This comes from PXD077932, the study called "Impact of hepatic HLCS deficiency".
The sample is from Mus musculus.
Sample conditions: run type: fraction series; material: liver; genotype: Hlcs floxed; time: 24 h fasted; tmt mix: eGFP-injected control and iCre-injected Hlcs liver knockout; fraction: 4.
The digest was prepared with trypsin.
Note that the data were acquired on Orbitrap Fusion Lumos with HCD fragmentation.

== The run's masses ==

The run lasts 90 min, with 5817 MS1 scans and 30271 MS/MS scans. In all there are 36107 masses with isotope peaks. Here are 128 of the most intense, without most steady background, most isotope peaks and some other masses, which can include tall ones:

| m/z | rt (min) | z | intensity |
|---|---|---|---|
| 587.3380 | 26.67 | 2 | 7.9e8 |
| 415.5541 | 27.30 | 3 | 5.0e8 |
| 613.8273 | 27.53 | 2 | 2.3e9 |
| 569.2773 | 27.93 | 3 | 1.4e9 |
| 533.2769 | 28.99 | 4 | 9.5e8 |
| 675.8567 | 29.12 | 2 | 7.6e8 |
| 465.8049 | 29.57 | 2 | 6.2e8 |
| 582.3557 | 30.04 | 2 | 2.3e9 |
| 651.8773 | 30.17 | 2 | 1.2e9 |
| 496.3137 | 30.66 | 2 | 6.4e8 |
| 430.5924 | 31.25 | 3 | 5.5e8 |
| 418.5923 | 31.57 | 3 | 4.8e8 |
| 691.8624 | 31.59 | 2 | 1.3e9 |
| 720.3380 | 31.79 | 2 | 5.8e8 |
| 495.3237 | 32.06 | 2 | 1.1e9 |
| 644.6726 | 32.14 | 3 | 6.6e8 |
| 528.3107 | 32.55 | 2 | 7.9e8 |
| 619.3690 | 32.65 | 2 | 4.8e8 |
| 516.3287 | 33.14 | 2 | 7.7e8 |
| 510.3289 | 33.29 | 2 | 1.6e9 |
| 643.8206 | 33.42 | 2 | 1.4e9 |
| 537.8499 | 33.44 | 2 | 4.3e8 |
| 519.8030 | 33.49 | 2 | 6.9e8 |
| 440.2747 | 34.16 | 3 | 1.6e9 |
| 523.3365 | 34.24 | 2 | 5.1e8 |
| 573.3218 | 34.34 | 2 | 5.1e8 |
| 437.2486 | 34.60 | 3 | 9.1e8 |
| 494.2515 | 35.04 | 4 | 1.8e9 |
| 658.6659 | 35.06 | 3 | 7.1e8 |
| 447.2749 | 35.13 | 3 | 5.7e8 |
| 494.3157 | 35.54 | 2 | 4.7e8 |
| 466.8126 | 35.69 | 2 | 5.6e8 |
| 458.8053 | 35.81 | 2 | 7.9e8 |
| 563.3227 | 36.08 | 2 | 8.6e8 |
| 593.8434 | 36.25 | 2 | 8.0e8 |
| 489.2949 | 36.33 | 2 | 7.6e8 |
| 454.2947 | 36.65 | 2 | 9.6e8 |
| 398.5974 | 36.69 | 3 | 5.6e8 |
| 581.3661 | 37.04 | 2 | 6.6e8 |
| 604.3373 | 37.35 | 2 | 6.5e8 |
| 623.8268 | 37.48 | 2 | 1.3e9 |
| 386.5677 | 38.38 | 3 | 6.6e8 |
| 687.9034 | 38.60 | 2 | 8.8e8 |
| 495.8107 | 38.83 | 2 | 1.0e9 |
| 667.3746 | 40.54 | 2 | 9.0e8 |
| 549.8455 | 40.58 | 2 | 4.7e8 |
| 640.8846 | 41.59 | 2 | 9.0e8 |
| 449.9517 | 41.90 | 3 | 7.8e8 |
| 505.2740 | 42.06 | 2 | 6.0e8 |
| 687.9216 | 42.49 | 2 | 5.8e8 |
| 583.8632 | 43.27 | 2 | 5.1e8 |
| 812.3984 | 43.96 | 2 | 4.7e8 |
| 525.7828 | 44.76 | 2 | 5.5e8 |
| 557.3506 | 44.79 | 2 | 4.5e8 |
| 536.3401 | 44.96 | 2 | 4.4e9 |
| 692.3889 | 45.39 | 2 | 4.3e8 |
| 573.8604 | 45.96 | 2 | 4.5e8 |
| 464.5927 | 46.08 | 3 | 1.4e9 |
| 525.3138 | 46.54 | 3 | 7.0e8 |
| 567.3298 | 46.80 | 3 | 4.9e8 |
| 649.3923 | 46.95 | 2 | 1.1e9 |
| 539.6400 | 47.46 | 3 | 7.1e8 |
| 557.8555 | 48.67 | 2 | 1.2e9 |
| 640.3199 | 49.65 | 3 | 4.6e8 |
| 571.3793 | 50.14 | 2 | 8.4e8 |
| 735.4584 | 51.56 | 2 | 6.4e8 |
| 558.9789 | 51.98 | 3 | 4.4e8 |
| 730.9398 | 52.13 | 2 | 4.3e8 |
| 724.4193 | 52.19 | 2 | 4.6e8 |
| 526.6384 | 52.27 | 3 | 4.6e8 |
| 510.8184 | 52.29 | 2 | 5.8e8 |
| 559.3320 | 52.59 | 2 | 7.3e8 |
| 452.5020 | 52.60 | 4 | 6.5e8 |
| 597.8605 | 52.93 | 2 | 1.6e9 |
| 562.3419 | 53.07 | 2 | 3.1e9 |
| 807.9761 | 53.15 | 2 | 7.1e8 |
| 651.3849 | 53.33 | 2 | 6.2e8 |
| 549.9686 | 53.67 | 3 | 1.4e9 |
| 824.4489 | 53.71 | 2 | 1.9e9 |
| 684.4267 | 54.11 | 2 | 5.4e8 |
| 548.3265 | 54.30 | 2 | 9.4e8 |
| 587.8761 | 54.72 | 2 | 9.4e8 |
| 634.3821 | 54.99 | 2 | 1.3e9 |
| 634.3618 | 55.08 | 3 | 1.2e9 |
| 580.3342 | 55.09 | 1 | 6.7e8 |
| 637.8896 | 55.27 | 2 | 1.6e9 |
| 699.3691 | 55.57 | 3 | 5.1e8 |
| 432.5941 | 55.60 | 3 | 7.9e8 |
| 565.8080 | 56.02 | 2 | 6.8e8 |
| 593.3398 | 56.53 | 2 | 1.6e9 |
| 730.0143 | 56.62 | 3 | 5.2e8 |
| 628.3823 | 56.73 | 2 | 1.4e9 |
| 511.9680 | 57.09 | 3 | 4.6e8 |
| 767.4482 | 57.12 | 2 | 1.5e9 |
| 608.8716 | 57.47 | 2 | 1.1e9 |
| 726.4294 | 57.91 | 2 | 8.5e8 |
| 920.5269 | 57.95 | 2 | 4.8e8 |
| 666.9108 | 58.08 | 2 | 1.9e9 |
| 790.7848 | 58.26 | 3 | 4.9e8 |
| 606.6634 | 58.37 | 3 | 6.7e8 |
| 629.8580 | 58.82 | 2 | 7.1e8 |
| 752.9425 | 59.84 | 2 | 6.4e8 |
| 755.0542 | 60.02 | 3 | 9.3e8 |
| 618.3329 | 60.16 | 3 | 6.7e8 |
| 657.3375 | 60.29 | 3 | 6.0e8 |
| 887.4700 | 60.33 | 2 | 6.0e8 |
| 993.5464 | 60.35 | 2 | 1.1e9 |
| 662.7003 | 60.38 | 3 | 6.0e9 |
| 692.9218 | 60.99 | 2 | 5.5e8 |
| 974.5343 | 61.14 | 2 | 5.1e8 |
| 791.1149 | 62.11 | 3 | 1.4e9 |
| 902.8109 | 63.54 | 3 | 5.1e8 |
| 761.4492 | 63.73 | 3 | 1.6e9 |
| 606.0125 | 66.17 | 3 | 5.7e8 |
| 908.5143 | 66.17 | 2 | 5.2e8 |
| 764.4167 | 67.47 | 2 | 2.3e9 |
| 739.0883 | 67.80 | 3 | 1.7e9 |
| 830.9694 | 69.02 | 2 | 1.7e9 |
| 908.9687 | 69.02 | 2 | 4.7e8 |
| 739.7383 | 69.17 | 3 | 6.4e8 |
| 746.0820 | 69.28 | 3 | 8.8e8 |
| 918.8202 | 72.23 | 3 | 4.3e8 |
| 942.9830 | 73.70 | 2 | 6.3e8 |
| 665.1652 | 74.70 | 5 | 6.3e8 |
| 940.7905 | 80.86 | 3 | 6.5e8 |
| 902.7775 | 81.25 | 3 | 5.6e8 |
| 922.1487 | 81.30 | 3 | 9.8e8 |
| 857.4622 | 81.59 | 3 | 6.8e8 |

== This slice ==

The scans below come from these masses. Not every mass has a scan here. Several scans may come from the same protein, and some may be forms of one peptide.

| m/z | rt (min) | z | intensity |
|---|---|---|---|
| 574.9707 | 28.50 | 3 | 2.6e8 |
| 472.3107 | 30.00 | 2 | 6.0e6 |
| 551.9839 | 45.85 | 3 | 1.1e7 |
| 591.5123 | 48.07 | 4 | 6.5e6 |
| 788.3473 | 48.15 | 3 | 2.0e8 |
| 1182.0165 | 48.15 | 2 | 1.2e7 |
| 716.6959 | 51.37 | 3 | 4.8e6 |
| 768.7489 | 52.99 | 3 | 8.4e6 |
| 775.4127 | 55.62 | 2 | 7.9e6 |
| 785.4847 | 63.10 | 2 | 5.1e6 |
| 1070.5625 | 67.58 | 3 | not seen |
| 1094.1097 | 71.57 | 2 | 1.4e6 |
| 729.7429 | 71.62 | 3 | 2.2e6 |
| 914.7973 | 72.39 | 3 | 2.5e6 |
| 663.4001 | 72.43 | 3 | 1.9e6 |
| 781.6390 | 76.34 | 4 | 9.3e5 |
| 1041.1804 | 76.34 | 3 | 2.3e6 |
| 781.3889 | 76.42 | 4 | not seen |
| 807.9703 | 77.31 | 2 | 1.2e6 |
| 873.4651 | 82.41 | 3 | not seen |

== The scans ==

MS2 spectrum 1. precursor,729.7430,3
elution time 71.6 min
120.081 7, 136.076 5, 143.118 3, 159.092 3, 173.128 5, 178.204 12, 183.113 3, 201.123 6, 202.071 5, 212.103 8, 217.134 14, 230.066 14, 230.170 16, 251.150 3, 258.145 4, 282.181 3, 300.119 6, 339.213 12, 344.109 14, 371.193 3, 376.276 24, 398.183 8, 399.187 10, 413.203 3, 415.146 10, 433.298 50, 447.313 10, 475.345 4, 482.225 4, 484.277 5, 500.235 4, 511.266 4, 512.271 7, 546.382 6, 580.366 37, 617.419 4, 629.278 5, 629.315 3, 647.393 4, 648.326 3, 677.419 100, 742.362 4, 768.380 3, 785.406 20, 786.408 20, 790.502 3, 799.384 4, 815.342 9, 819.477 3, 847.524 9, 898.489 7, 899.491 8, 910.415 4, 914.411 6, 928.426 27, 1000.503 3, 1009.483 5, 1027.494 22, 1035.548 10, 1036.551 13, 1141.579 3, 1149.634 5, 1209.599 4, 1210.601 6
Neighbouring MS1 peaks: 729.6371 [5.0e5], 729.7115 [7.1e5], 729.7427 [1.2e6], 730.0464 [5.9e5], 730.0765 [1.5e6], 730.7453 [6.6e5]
Putative IDs: {"LPSDVTEGEVISLGLPFGK[+229.1629]": "95%"}
Source protein: Polypyrimidine tract-binding protein 1 (Ptbp1, P17225)
What each peak is: 677.419 (y4) | 433.298 (y2) | 580.366 (y3) | 928.426 (b9) | 376.276 (y1) | 1027.494 (b10) | 230.170 (intact tag) | 339.213 (y4++) | 399.187 (internal PSDV) | 847.524 (y6) | 120.081 (F immonium) | 512.271 (b5) | 201.123 (internal VT) | 300.119 (internal PSD) | 1009.483 (b10-H2O) | 173.128 (internal VT-CO) | 484.277 (a5) | 629.278 (internal PSDVTE) | 910.415 (b9-H2O) | 799.384 (b8) | 1209.599 (b12-H2O) | 742.362 (b7) | 500.235 (internal PSDVT) | 258.145 (internal SLG) | 183.113 (internal VT-H2O) | 413.203 (b4) | 790.502 (y5)

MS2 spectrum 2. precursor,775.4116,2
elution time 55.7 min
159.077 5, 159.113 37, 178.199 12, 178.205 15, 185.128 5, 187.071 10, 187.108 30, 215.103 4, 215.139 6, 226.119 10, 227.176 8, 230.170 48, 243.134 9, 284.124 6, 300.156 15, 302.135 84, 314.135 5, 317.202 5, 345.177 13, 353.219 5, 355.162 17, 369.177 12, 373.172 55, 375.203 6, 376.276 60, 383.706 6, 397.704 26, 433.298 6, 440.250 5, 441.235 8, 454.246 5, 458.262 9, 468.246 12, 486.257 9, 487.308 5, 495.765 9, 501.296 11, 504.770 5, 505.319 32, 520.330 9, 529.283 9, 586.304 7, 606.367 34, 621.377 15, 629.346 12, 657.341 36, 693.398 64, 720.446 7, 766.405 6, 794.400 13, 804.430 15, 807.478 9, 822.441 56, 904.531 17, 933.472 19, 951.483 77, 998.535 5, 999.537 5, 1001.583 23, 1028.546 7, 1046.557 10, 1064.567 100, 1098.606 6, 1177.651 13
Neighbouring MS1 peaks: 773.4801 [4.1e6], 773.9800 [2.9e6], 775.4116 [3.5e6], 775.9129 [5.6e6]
Putative IDs: {"SVDAILEESTEK[+229.1629]": "99%"}
Source protein: Ubiquitin carboxyl-terminal hydrolase 47 (Usp47, Q8BY87)
What each peak is: 1064.567 (y7) | 302.135 (b3) | 951.483 (y6) | 693.398 (y4) | 376.276 (y1) | 822.441 (y5) | 373.172 (b4) | 230.170 (intact tag) | 159.113 (a2) | 606.367 (y3) | 505.319 (y2) | 187.108 (b2) | 933.472 (y6-H2O) | 355.162 (b4-H2O) | 804.430 (y5-H2O) | 300.156 (internal DAI) | 1177.651 (y8) | 345.177 (a4) | 468.246 (b5-H2O) | 187.071 (internal DA) | 1046.557 (y7-H2O) | 243.134 (internal LE) | 458.262 (a5) | 486.257 (b5) | 227.176 (internal IL) | 766.405 (p-H2O++) | 215.139 (internal LE-CO) | 284.124 (b3-H2O) | 159.077 (internal DA-CO) | 185.128 (internal AI) | 487.308 (y2-H2O) | 215.103 (internal VD)

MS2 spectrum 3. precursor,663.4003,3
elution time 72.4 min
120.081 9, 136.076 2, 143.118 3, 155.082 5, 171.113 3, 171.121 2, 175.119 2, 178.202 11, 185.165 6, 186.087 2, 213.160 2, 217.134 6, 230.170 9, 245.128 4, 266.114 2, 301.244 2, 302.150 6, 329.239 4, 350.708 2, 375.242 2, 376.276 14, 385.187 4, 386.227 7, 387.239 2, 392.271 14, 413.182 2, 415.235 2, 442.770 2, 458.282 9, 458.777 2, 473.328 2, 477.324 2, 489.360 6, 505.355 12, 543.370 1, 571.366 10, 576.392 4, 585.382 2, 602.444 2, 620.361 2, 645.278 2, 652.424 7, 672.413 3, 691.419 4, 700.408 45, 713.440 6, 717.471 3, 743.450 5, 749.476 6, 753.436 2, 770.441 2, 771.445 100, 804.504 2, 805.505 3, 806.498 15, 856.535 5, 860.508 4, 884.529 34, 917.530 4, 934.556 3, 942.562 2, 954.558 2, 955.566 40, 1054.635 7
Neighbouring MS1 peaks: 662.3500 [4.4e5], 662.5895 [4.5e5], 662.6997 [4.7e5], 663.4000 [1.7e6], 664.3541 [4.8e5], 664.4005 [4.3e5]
Putative IDs: {"[+229.1629]-VEIEAIAVQGP[+15.9949]FIK[+229.1629]": "35%", "something else": "65%"}
Source protein: 2-iminobutanoate/2-iminopropanoate deaminase (Rida, P52760), if the peptide is right
What each peak is: 771.445 (b5) | 700.408 (b4) | 955.566 (b7) | 884.529 (b6) | 806.498 (y5) | 376.276 (y1) | 571.366 (b3) | 120.081 (F immonium) | 458.282 (b2) | 230.170 (intact tag) | 1054.635 (b8) | 749.476 (y4) | 489.360 (y2) | 856.535 (a6) | 743.450 (a5) | 329.239 (b1) | 917.530 (y6-NH3) | 143.118 (internal AV-CO) | 934.556 (y6) | 672.413 (a4) | 171.113 (internal AV) | 375.242 (y4++) | 753.436 (b5-H2O) | 186.087 (internal QG) | 301.244 (a1) | 543.370 (a3)

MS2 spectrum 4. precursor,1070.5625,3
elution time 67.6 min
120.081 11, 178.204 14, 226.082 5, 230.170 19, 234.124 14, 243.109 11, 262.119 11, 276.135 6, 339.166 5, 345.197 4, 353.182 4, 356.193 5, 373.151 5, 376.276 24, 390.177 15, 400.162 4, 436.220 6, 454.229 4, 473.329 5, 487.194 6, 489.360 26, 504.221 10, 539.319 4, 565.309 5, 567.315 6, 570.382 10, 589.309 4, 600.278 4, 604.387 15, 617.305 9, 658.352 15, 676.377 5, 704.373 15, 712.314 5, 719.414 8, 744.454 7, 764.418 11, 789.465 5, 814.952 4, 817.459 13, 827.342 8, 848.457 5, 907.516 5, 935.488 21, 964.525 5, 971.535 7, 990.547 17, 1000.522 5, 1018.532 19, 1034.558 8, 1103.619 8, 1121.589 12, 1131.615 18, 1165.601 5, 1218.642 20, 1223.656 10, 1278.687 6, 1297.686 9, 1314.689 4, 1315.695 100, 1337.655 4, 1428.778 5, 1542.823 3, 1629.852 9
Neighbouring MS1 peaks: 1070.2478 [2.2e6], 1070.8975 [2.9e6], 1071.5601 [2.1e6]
Putative IDs: {"NFQNIFPPSATLHLSNIPPSVSEDDLK[+229.1629]": "98%"}
Source protein: Polypyrimidine tract-binding protein 1 (Ptbp1, P17225)
What each peak is: 1315.695 (y10) | 489.360 (y2) | 376.276 (y1) | 935.488 (y6) | 1218.642 (y9) | 230.170 (intact tag) | 390.177 (b3) | 604.387 (y3) | 658.352 (y10++) | 234.124 (a2) | 1121.589 (y8) | 243.109 (internal QN) | 120.081 (F immonium) | 262.119 (b2) | 504.221 (b4) | 1223.656 (y21++) | 1297.686 (y10-H2O) | 1629.852 (y13) | 617.305 (b5) | 719.414 (y4) | 1034.558 (y7) | 487.194 (b4-NH3) | 567.315 (internal PPSATL) | 276.135 (internal FQ) | 373.151 (b3-NH3) | 1428.778 (y11) | 848.457 (y5) | 356.193 (internal QNI) | 353.182 (internal PPSA) | 600.278 (b5-NH3) | 589.309 (a5) | 454.229 (internal PPSAT) | 1542.823 (y12)

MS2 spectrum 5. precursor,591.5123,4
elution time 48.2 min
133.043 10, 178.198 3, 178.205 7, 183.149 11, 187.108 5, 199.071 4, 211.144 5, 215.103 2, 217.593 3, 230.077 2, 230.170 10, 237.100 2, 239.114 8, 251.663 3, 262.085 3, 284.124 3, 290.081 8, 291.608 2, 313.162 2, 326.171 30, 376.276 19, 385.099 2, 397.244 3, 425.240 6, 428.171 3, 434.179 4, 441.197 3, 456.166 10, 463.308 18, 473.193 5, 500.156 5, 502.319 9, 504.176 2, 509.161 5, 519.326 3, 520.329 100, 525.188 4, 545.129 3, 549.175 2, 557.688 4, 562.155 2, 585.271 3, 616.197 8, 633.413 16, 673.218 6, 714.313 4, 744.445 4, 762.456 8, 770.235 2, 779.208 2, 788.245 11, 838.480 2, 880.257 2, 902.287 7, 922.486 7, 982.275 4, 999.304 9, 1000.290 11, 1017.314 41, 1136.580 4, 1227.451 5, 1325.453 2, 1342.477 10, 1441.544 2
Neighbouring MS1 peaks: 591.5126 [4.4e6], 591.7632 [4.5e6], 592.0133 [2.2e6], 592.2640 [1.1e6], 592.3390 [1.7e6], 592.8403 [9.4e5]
Putative IDs: {"HTGC[+57.0215]C[+57.0215]GDNDPIDVC[+57.0215]EIGSK[+229.1629]": "99%"}
Source protein: Inorganic pyrophosphatase (Ppa1, Q9D819)
What each peak is: 520.329 (y3) | 1017.314 (b9) | 326.171 (internal DPI) | 376.276 (y1) | 463.308 (y2) | 633.413 (y4) | 788.245 (b7) | 183.149 (internal PI-CO) | 1000.290 (b9-NH3) | 133.043 (C(cam) immonium) | 230.170 (intact tag) | 456.166 (b4) | 1342.477 (b12) | 502.319 (y3-H2O) | 999.304 (b9-H2O) | 290.081 (internal C[+57.0215]E) | 762.456 (y5) | 239.114 (b2) | 616.197 (b5) | 902.287 (b8) | 922.486 (y6) | 673.218 (b6) | 425.240 (internal PIDV) | 509.161 (b9++) | 211.144 (internal PI) | 500.156 (b9-H2O++) | 187.108 (internal DV-CO) | 1227.451 (b11) | 714.313 (internal PIDVC[+57.0215]E) | 1136.580 (y8) | 744.445 (y5-H2O) | 557.688 (b10++) | 262.085 (internal C[+57.0215]E-CO) | 441.197 (internal DPID) | 585.271 (internal PIDVC[+57.0215]) | 428.171 (a4) | 251.663 (y3-H2O++) | 230.077 (internal DN) | 215.103 (internal DV) | 549.175 (b10-NH3++) | 1325.453 (b12-NH3) | 504.176 (internal DVC[+57.0215]E) | 1441.544 (b13) | 770.235 (b7-H2O)

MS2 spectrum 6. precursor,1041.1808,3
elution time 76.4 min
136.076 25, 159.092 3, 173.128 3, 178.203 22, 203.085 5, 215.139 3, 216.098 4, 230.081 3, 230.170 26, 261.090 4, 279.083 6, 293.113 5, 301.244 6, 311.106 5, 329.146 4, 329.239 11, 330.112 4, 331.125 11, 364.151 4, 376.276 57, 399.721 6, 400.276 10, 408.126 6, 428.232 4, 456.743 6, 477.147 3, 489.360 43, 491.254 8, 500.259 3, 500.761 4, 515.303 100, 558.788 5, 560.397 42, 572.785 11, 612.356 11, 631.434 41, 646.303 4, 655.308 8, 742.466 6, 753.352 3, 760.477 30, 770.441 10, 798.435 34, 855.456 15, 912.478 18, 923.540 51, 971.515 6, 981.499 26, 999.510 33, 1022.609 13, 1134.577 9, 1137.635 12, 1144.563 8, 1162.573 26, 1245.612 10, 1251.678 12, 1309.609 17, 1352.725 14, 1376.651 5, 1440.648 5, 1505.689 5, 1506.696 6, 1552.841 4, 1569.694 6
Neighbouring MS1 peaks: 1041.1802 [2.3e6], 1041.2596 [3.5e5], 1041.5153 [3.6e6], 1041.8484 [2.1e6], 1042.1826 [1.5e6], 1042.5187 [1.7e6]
Putative IDs: {"[+229.1629]-VADPWGGSYM[+15.9949]MESLTNDVYEAALK[+229.1629]": "99%"}
Source protein: Methylmalonyl-CoA mutase, mitochondrial (Mmut, P16332)
What each peak is: 515.303 (b3) | 376.276 (y1) | 923.540 (y6) | 489.360 (y2) | 560.397 (y3) | 631.434 (y4) | 798.435 (b5) | 999.510 (b8) | 760.477 (y5) | 1162.573 (b9) | 981.499 (b8-H2O) | 230.170 (intact tag) | 136.076 (Y immonium) | 912.478 (b7) | 1309.609 (b10) | 855.456 (b6) | 1352.725 (y10) | 1022.609 (y7) | 1251.678 (y9) | 1137.635 (y8) | 331.125 (internal TND) | 612.356 (b4) | 329.239 (b1) | 770.441 (a5) | 400.276 (b2) | 1245.612 (b10-CH4SO) | 1134.577 (a9) | 1144.563 (b9-H2O) | 1569.694 (b12) | 971.515 (a8) | 301.244 (a1) | 408.126 (internal M[+15.9949]ME) | 742.466 (y5-H2O) | 279.083 (internal M[+15.9949]M) | 1506.696 (b12-CH4SO 13C) | 1505.689 (b12-CH4SO) | 1440.648 (b11) | 311.106 (internal YM[+15.9949]) | 293.113 (internal YE) | 1376.651 (b11-CH4SO) | 364.151 (internal YEA) | 329.146 (internal NDV) | 261.090 (internal ME) | 1552.841 (y12) | 216.098 (internal TN) | 159.092 (W immonium) | 215.139 (internal LT)

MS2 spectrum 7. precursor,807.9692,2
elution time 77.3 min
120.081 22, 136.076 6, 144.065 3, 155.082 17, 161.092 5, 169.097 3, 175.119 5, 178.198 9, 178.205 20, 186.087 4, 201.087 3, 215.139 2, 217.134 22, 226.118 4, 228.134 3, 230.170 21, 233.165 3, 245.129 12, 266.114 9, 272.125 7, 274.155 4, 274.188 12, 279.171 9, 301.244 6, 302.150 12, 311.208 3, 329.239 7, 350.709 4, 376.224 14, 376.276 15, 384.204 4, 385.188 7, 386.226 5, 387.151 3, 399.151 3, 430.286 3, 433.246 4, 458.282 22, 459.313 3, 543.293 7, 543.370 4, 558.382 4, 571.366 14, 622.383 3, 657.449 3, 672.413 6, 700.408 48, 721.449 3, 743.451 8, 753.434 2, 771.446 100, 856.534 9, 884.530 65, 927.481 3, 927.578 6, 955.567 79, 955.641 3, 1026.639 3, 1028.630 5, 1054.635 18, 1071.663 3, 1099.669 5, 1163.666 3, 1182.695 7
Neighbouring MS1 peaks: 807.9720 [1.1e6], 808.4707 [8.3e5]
Putative IDs: {"[+229.1629]-VEIEAIAVQGPFI": "99%"}
Source protein: 2-iminobutanoate/2-iminopropanoate deaminase (Rida, P52760)
What each peak is: 771.446 (b5) | 955.567 (b7) | 884.530 (b6) | 700.408 (b4) | 120.081 (F immonium) | 458.282 (b2) | 217.134 (internal PF-CO) | 230.170 (intact tag) | 1054.635 (b8) | 155.082 (internal GP) | 376.224 (y3) | 571.366 (b3) | 245.129 (internal PF) | 302.150 (internal GPF) | 856.534 (a6) | 279.171 (y2) | 743.451 (a5) | 329.239 (b1) | 1182.695 (b9) | 672.413 (a4) | 301.244 (a1) | 927.578 (a7) | 543.370 (a3) | 433.246 (y4) | 186.087 (internal QG) | 1026.639 (a8) | 430.286 (a2) | 228.134 (internal VQ) | 201.087 (internal EA) | 753.434 (b5-H2O)

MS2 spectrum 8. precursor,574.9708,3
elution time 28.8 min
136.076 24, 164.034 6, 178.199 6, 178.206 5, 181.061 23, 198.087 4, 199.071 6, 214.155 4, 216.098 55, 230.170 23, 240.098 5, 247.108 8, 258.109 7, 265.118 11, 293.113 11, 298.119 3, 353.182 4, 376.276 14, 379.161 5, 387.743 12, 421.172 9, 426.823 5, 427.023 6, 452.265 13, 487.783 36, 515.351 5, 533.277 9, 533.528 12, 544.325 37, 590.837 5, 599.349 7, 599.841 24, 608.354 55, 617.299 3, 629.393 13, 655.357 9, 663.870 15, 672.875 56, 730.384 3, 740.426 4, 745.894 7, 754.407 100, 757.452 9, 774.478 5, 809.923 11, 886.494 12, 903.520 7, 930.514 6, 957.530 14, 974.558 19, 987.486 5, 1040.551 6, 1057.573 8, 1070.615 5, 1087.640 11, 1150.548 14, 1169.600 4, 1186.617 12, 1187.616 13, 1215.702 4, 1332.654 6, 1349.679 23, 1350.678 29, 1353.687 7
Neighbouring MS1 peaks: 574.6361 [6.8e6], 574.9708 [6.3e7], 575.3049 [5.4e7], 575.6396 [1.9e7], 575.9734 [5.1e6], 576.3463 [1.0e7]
Putative IDs: no reliable match

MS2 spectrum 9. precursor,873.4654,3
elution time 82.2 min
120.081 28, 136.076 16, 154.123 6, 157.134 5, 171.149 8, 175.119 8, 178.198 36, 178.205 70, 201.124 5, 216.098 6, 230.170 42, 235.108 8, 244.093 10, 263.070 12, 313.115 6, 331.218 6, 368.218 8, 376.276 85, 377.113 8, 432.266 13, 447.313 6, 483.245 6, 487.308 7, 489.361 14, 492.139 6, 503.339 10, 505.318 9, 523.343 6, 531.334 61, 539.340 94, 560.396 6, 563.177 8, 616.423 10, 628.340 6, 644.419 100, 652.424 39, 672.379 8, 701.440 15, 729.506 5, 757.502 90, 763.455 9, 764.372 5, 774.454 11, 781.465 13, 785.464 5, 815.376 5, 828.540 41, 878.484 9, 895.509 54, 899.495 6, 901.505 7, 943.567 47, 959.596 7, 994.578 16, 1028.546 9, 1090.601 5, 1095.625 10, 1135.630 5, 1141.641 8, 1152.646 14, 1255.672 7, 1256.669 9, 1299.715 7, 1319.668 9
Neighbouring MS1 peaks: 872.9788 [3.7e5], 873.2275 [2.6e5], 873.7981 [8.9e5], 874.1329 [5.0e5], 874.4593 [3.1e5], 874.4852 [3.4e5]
Putative IDs: {"[+229.1629]-TTVLLADM[+15.9949]NDFGTVNEIYK[+229.1629]": "99%"}
Source protein: 2-iminobutanoate/2-iminopropanoate deaminase (Rida, P52760)
What each peak is: 644.419 (b4) | 539.340 (y2) | 757.502 (b5) | 376.276 (y1) | 531.334 (b3) | 895.509 (y5) | 943.567 (b7) | 230.170 (intact tag) | 828.540 (b6) | 652.424 (y3) | 120.081 (F immonium) | 136.076 (Y immonium) | 994.578 (y6) | 1152.646 (y8) | 781.465 (y4) | 432.266 (b2) | 263.070 (internal DM[+15.9949]) | 503.339 (a3) | 244.093 (internal NE) | 616.423 (a4) | 1095.625 (y7) | 1319.668 (b10) | 878.484 (y5-NH3) | 1256.669 (b10-CH4SO 13C) | 763.455 (y4-H2O) | 377.113 (internal DM[+15.9949]N) | 1255.672 (b10-CH4SO) | 1299.715 (y9) | 492.139 (internal DM[+15.9949]ND) | 331.218 (b1) | 216.098 (internal NE-CO) | 1090.601 (b8) | 201.124 (internal TV) | 1135.630 (y8-NH3) | 729.506 (a5)

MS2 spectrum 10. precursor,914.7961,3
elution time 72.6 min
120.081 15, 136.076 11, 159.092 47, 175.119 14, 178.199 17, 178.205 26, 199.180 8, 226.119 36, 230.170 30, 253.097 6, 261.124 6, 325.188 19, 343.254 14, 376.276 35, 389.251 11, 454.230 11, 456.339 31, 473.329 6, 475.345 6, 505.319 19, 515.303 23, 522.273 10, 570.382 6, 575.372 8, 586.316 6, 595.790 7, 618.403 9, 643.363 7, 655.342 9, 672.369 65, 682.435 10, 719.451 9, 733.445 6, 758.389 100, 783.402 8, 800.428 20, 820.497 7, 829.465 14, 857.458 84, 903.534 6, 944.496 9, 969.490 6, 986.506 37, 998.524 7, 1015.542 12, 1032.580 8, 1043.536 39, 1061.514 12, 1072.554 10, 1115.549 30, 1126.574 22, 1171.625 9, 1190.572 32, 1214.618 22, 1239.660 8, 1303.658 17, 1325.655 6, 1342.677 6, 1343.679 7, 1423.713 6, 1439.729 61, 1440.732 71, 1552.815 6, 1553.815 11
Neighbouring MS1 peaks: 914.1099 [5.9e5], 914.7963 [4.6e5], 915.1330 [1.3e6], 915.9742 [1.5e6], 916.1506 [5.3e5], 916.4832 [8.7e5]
Putative IDs: {"[+229.1629]-LGDQDVWM[+15.9949]LPQVEWQPGETLR": "99%"}
Source protein: Large ribosomal subunit protein mL46 (Mrpl46, Q9EQI8)
What each peak is: 758.389 (b5) | 857.458 (b6) | 1440.732 (y12 13C) | 672.369 (y6) | 1439.729 (y12) | 159.092 (W immonium) | 1043.536 (b7) | 986.506 (y8) | 226.119 (internal PQ) | 1190.572 (b8) | 1115.549 (y9) | 230.170 (intact tag) | 515.303 (b3) | 1126.574 (b8-CH4SO) | 1214.618 (y10) | 800.428 (y7) | 325.188 (internal PQV) | 1303.658 (b9) | 343.254 (b1) | 175.119 (y1) | 829.465 (a6) | 1015.542 (a7) | 454.230 (internal PQVE) | 389.251 (y3) | 1553.815 (y13 13C) | 655.342 (y6-NH3) | 1239.660 (b9-CH4SO) | 783.402 (y7-NH3) | 643.363 (b4) | 1343.679 (y11 13C) | 1552.815 (y13) | 1342.677 (y11) | 1325.655 (y11-NH3)

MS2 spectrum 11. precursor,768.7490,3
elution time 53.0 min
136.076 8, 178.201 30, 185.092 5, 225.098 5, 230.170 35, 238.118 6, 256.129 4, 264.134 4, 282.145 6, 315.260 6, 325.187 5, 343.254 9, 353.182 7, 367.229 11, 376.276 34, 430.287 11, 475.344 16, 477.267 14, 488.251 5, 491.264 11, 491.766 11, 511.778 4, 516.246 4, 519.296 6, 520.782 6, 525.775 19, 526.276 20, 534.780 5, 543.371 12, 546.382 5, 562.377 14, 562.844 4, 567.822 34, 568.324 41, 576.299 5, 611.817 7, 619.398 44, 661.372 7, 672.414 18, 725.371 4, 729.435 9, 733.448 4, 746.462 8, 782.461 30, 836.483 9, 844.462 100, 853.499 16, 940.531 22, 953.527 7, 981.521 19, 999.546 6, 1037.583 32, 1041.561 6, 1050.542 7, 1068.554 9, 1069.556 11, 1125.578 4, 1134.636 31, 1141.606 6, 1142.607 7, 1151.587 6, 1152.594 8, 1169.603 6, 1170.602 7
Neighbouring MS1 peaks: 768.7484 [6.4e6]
Putative IDs: {"[+229.1629]-LSLEGDHSTPPSAYGSVK[+229.1629] as its M+1 isotope": "90%"}
Source protein: Annexin A2 (Anxa2, P07356)
What each peak is: 844.462 (b6) | 619.398 (y4) | 568.324 (y9++ 13C) | 230.170 (intact tag) | 376.276 (y1) | 567.822 (y9++) | 1037.583 (y8) | 1134.636 (y9) | 782.461 (y5) | 940.531 (y7) | 526.276 (b8-H2O++ 13C) | 981.521 (b7) | 525.775 (b8-H2O++) | 672.414 (b4) | 475.344 (y2) | 853.499 (y6) | 562.377 (y3) | 543.371 (b3) | 430.287 (b2) | 1069.556 (b8 13C) | 491.766 (b7++ 13C) | 491.264 (b7++) | 343.254 (b1) | 729.435 (b5) | 1068.554 (b8) | 136.076 (Y immonium) | 1152.594 (b9-H2O 13C) | 1050.542 (b8-H2O) | 953.527 (a7) | 353.182 (internal PPSA) | 1170.602 (b9 13C) | 1142.607 (a9 13C) | 519.296 (y8++) | 1151.587 (b9-H2O) | 1169.603 (b9) | 315.260 (a1) | 282.145 (internal PPS) | 1141.606 (a9) | 238.118 (internal PSA-H2O) | 576.299 (b9-H2O++) | 225.098 (internal HS) | 534.780 (b8++) | 185.092 (internal PS) | 256.129 (internal PSA) | 264.134 (internal PPS-H2O) | 516.246 (internal PPSAY)

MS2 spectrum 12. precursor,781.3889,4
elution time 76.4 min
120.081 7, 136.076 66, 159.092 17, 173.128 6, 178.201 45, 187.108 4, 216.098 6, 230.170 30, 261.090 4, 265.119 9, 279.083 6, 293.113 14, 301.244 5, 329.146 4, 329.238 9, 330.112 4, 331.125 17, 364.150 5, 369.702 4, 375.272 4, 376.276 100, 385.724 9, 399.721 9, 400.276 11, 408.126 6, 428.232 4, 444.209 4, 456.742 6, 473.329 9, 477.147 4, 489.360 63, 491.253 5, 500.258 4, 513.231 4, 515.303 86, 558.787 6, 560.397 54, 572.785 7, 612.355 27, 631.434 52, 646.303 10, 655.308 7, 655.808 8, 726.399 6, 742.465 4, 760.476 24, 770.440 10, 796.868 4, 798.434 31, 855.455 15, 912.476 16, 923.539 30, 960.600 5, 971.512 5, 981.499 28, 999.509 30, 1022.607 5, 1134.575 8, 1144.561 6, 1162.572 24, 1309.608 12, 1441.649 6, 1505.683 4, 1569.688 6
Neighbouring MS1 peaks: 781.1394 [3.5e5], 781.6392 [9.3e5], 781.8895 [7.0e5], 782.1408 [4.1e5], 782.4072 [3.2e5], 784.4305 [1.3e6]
Putative IDs: {"[+229.1629]-VADPWGGSYM[+15.9949]MESLTNDVYEAALK[+229.1629] as its M+1 isotope": "98%"}
Source protein: Methylmalonyl-CoA mutase, mitochondrial (Mmut, P16332)
What each peak is: 376.276 (y1) | 515.303 (b3) | 136.076 (Y immonium) | 489.360 (y2) | 560.397 (y3) | 631.434 (y4) | 798.434 (b5) | 230.170 (intact tag) | 999.509 (b8) | 923.539 (y6) | 981.499 (b8-H2O) | 612.355 (b4) | 760.476 (y5) | 1162.572 (b9) | 331.125 (internal TND) | 159.092 (W immonium) | 912.476 (b7) | 855.455 (b6) | 293.113 (internal YE) | 1309.608 (b10) | 400.276 (b2) | 770.440 (a5) | 329.238 (b1) | 265.119 (internal YE-CO) | 1134.575 (a9) | 1144.561 (b9-H2O) | 279.083 (internal M[+15.9949]M) | 1569.688 (b12) | 216.098 (internal TN) | 408.126 (internal M[+15.9949]ME) | 971.512 (a8) | 301.244 (a1) | 1022.607 (y7) | 364.150 (internal YEA) | 261.090 (internal ME) | 1505.683 (b12-CH4SO) | 444.209 (internal LTND) | 742.465 (y5-H2O) | 329.146 (internal NDV)

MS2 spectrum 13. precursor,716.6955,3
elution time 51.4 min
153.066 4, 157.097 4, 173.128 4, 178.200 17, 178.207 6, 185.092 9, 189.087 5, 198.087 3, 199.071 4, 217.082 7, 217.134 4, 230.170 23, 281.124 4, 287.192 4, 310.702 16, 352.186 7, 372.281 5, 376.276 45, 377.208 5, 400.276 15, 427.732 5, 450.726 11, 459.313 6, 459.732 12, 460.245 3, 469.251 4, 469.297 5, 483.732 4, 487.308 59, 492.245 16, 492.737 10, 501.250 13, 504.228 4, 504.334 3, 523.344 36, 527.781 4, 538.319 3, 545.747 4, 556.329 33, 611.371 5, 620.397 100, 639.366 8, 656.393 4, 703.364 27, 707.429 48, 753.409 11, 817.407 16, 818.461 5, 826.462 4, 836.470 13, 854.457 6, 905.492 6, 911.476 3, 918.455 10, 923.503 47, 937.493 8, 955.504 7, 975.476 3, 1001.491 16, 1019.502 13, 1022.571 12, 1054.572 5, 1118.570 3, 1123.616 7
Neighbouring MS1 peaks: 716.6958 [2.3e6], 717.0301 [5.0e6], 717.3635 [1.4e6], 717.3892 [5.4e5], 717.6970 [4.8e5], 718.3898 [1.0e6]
Putative IDs: {"[+229.1629]-GISC[+57.0215]M[+31.9898]NTTVSESPFK[+229.1629]": "90%"}
Source protein: Inorganic pyrophosphatase (Ppa1, Q9D819)
What each peak is: 620.397 (y3) | 487.308 (b3) | 707.429 (y4) | 923.503 (y6) | 376.276 (y1) | 523.344 (y2) | 230.170 (intact tag) | 310.702 (y3++) | 400.276 (b2) | 836.470 (y5) | 1022.571 (y7) | 185.092 (internal SP) | 1123.616 (y8) | 217.082 (internal SE) | 459.313 (a3) | 905.492 (y6-H2O) | 818.461 (y5-H2O) | 469.297 (b3-H2O) | 372.281 (a2) | 189.087 (internal SE-CO) | 157.097 (internal SP-CO) | 287.192 (b1) | 199.071 (internal SE-H2O)

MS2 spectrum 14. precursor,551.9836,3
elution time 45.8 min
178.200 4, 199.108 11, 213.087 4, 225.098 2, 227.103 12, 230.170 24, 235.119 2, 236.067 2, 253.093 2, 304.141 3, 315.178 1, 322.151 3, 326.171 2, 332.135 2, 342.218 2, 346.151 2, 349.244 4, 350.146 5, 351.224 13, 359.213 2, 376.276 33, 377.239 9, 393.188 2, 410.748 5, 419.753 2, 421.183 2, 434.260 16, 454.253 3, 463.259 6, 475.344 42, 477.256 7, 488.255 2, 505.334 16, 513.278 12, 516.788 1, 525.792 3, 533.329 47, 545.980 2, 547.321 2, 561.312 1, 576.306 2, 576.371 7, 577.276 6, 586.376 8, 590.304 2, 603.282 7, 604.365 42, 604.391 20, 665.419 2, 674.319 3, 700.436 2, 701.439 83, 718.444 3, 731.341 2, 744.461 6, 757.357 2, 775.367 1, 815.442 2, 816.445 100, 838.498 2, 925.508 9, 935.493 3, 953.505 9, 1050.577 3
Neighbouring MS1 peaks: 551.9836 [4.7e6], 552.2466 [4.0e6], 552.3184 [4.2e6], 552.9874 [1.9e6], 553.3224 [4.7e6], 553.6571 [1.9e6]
Putative IDs: {"[+229.1629]-FGVAPDHPEVK[+229.1629]": "99%"}
Source protein: NADPH:adrenodoxin oxidoreductase, mitochondrial (Fdxr, Q61578)
What each peak is: 816.445 (b6) | 701.439 (y4) | 533.329 (b3) | 475.344 (y2) | 604.365 (b4) | 376.276 (y1) | 230.170 (intact tag) | 604.391 (y3) | 434.260 (b2) | 505.334 (a3) | 351.224 (y4++) | 227.103 (internal PE) | 199.108 (internal PE-CO) | 377.239 (b1) | 925.508 (a7) | 953.505 (b7) | 586.376 (y3-H2O) | 477.256 (b7++) | 576.371 (a4) | 410.748 (y5-H2O++) | 350.146 (internal PDH) | 213.087 (internal PD) | 349.244 (a1) | 935.493 (b7-H2O) | 235.119 (internal HP) | 590.304 (b9++) | 326.171 (internal PEV) | 838.498 (y5) | 225.098 (internal DH-CO) | 419.753 (y5++) | 545.980 (p-H2O+++) | 421.183 (internal APDH) | 253.093 (internal DH) | 342.218 (y4-H2O++) | 561.312 (y8++) | 516.788 (y7-H2O++)

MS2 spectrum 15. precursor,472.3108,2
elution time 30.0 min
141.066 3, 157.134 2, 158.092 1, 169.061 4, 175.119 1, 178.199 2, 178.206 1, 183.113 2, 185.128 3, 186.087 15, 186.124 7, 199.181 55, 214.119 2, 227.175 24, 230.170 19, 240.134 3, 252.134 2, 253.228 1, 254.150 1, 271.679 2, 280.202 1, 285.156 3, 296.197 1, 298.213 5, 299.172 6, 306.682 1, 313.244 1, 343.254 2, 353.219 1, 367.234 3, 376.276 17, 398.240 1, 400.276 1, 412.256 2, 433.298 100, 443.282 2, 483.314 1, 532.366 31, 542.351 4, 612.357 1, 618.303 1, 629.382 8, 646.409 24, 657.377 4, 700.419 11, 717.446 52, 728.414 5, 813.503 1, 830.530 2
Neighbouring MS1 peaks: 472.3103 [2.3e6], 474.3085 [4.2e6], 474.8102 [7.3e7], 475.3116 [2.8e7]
Putative IDs: {"IIANVGK[+229.1629]": "99%"}
Source protein: Isoform 2 of Protein mono-ADP-ribosyltransferase PARP9 (Parp9, Q8CAS9-2) (or a close relative)
What each peak is: 433.298 (y2) | 199.181 (a2) | 717.446 (y5) | 532.366 (y3) | 227.175 (b2) | 646.409 (y4) | 230.170 (intact tag) | 376.276 (y1) | 186.087 (internal AN) | 700.419 (y5-NH3) | 629.382 (y4-NH3) | 186.124 (internal NV-CO) | 299.172 (internal IAN) | 298.213 (b3) | 285.156 (internal ANV) | 185.128 (internal IA) | 214.119 (internal NV) | 830.530 (y6) | 412.256 (b4) | 157.134 (internal IA-CO) | 813.503 (y6-NH3) | 158.092 (internal AN-CO) | 398.240 (internal IANV) | 280.202 (b3-H2O)

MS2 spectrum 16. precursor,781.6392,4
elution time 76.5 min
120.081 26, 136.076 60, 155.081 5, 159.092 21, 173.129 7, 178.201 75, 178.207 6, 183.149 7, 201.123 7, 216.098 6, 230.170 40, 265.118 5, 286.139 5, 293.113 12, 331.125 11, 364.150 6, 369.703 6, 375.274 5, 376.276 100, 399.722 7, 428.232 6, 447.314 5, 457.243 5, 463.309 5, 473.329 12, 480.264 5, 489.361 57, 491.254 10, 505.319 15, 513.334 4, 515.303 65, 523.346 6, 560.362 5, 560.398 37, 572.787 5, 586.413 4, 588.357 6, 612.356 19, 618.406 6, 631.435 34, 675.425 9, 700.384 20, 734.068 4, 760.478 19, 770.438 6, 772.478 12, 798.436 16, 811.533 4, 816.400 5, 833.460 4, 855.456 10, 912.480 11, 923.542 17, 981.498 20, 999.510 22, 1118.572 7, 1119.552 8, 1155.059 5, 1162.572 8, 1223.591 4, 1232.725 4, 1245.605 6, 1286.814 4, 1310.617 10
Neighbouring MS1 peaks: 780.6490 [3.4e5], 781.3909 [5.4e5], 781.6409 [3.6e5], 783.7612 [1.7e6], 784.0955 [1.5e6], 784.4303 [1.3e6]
Putative IDs: {"[+229.1629]-VADPWGGSYMM[+15.9949]ESLTNDVYEAALK[+229.1629] as its M+2 isotope": "50%", "[+229.1629]-VADPWGGSYM[+15.9949]MESLTNDVYEAALK[+229.1629] as its M+2 isotope": "50%"}
Positional isomers that this scan does not fully resolve.
Source protein: Methylmalonyl-CoA mutase, mitochondrial (Mmut, P16332)
What each peak is for the leading candidate: 376.276 (y1) | 515.303 (b3) | 136.076 (Y immonium) | 489.361 (y2) | 230.170 (intact tag) | 560.398 (y3) | 631.435 (y4) | 999.510 (b8) | 159.092 (W immonium) | 981.498 (b8-H2O) | 612.356 (b4) | 760.478 (y5) | 923.542 (y6) | 798.436 (b5) | 293.113 (internal YE) | 331.125 (internal TND) | 912.480 (b7) | 855.456 (b6) | 1162.572 (b9) | 201.123 (internal SL) | 173.129 (internal SL-CO) | 216.098 (internal TN) | 770.438 (a5) | 364.150 (internal YEA) | 265.118 (internal YE-CO)

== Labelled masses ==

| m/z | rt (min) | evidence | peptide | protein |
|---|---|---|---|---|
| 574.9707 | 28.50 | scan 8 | no label | - |
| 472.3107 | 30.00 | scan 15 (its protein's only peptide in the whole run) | IIANVGK[+229.1629] | Parp9 (or a close relative) (rests on one peptide) |
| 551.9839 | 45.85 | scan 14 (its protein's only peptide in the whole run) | [+229.1629]-FGVAPDHPEVK[+229.1629] | Fdxr (rests on one peptide) |
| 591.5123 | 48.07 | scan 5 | HTGC[+57.0215]C[+57.0215]GDNDPIDVC[+57.0215]EIGSK[+229.1629] | Ppa1 |
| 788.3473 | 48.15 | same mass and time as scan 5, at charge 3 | HTGC[+57.0215]C[+57.0215]GDNDPIDVC[+57.0215]EIGSK[+229.1629] | Ppa1 |
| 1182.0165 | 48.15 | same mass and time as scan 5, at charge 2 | HTGC[+57.0215]C[+57.0215]GDNDPIDVC[+57.0215]EIGSK[+229.1629] | Ppa1 |
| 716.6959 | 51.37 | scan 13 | [+229.1629]-GISC[+57.0215]M[+31.9898]NTTVSESPFK[+229.1629] | Ppa1 |
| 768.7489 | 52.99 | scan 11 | [+229.1629]-LSLEGDHSTPPSAYGSVK[+229.1629] as its M+1 isotope | Anxa2 |
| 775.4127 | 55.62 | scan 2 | SVDAILEESTEK[+229.1629] | Usp47 |
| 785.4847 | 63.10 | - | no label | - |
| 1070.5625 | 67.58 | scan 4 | NFQNIFPPSATLHLSNIPPSVSEDDLK[+229.1629] | Ptbp1 |
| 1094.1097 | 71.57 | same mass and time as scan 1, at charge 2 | LPSDVTEGEVISLGLPFGK[+229.1629] | Ptbp1 |
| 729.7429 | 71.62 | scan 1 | LPSDVTEGEVISLGLPFGK[+229.1629] | Ptbp1 |
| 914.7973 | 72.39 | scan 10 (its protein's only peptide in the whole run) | [+229.1629]-LGDQDVWM[+15.9949]LPQVEWQPGETLR | Mrpl46 (rests on one peptide) |
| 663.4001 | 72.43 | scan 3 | [+229.1629]-VEIEAIAVQGP[+15.9949]FIK[+229.1629] (only a guess) | Rida, if the peptide is right |
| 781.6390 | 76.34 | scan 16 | [+229.1629]-VADPWGGSYMM[+15.9949]ESLTNDVYEAALK[+229.1629] as its M+2 isotope (site uncertain) | Mmut |
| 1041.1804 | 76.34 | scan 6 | [+229.1629]-VADPWGGSYM[+15.9949]MESLTNDVYEAALK[+229.1629] | Mmut |
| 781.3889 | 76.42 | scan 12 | [+229.1629]-VADPWGGSYM[+15.9949]MESLTNDVYEAALK[+229.1629] as its M+1 isotope | Mmut |
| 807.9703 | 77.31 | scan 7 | [+229.1629]-VEIEAIAVQGPFI | Rida |
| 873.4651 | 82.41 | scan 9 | [+229.1629]-TTVLLADM[+15.9949]NDFGTVNEIYK[+229.1629] | Rida |

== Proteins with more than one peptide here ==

- Scans 1 and 4: 2 peptides of Polypyrimidine tract-binding protein 1 (Ptbp1, P17225). These scans cover residues 65-83 and 469-495 of its 555 residues.
- Scans 5 and 13: 2 peptides of Inorganic pyrophosphatase (Ppa1, Q9D819). These scans cover residues 110-128 and 239-253 of its 289 residues.
- Scans 7 and 9: 2 peptides of 2-iminobutanoate/2-iminopropanoate deaminase (Rida, P52760). These scans cover residues 79-97 and 121-133 of its 135 residues. Scan 3 may belong here too.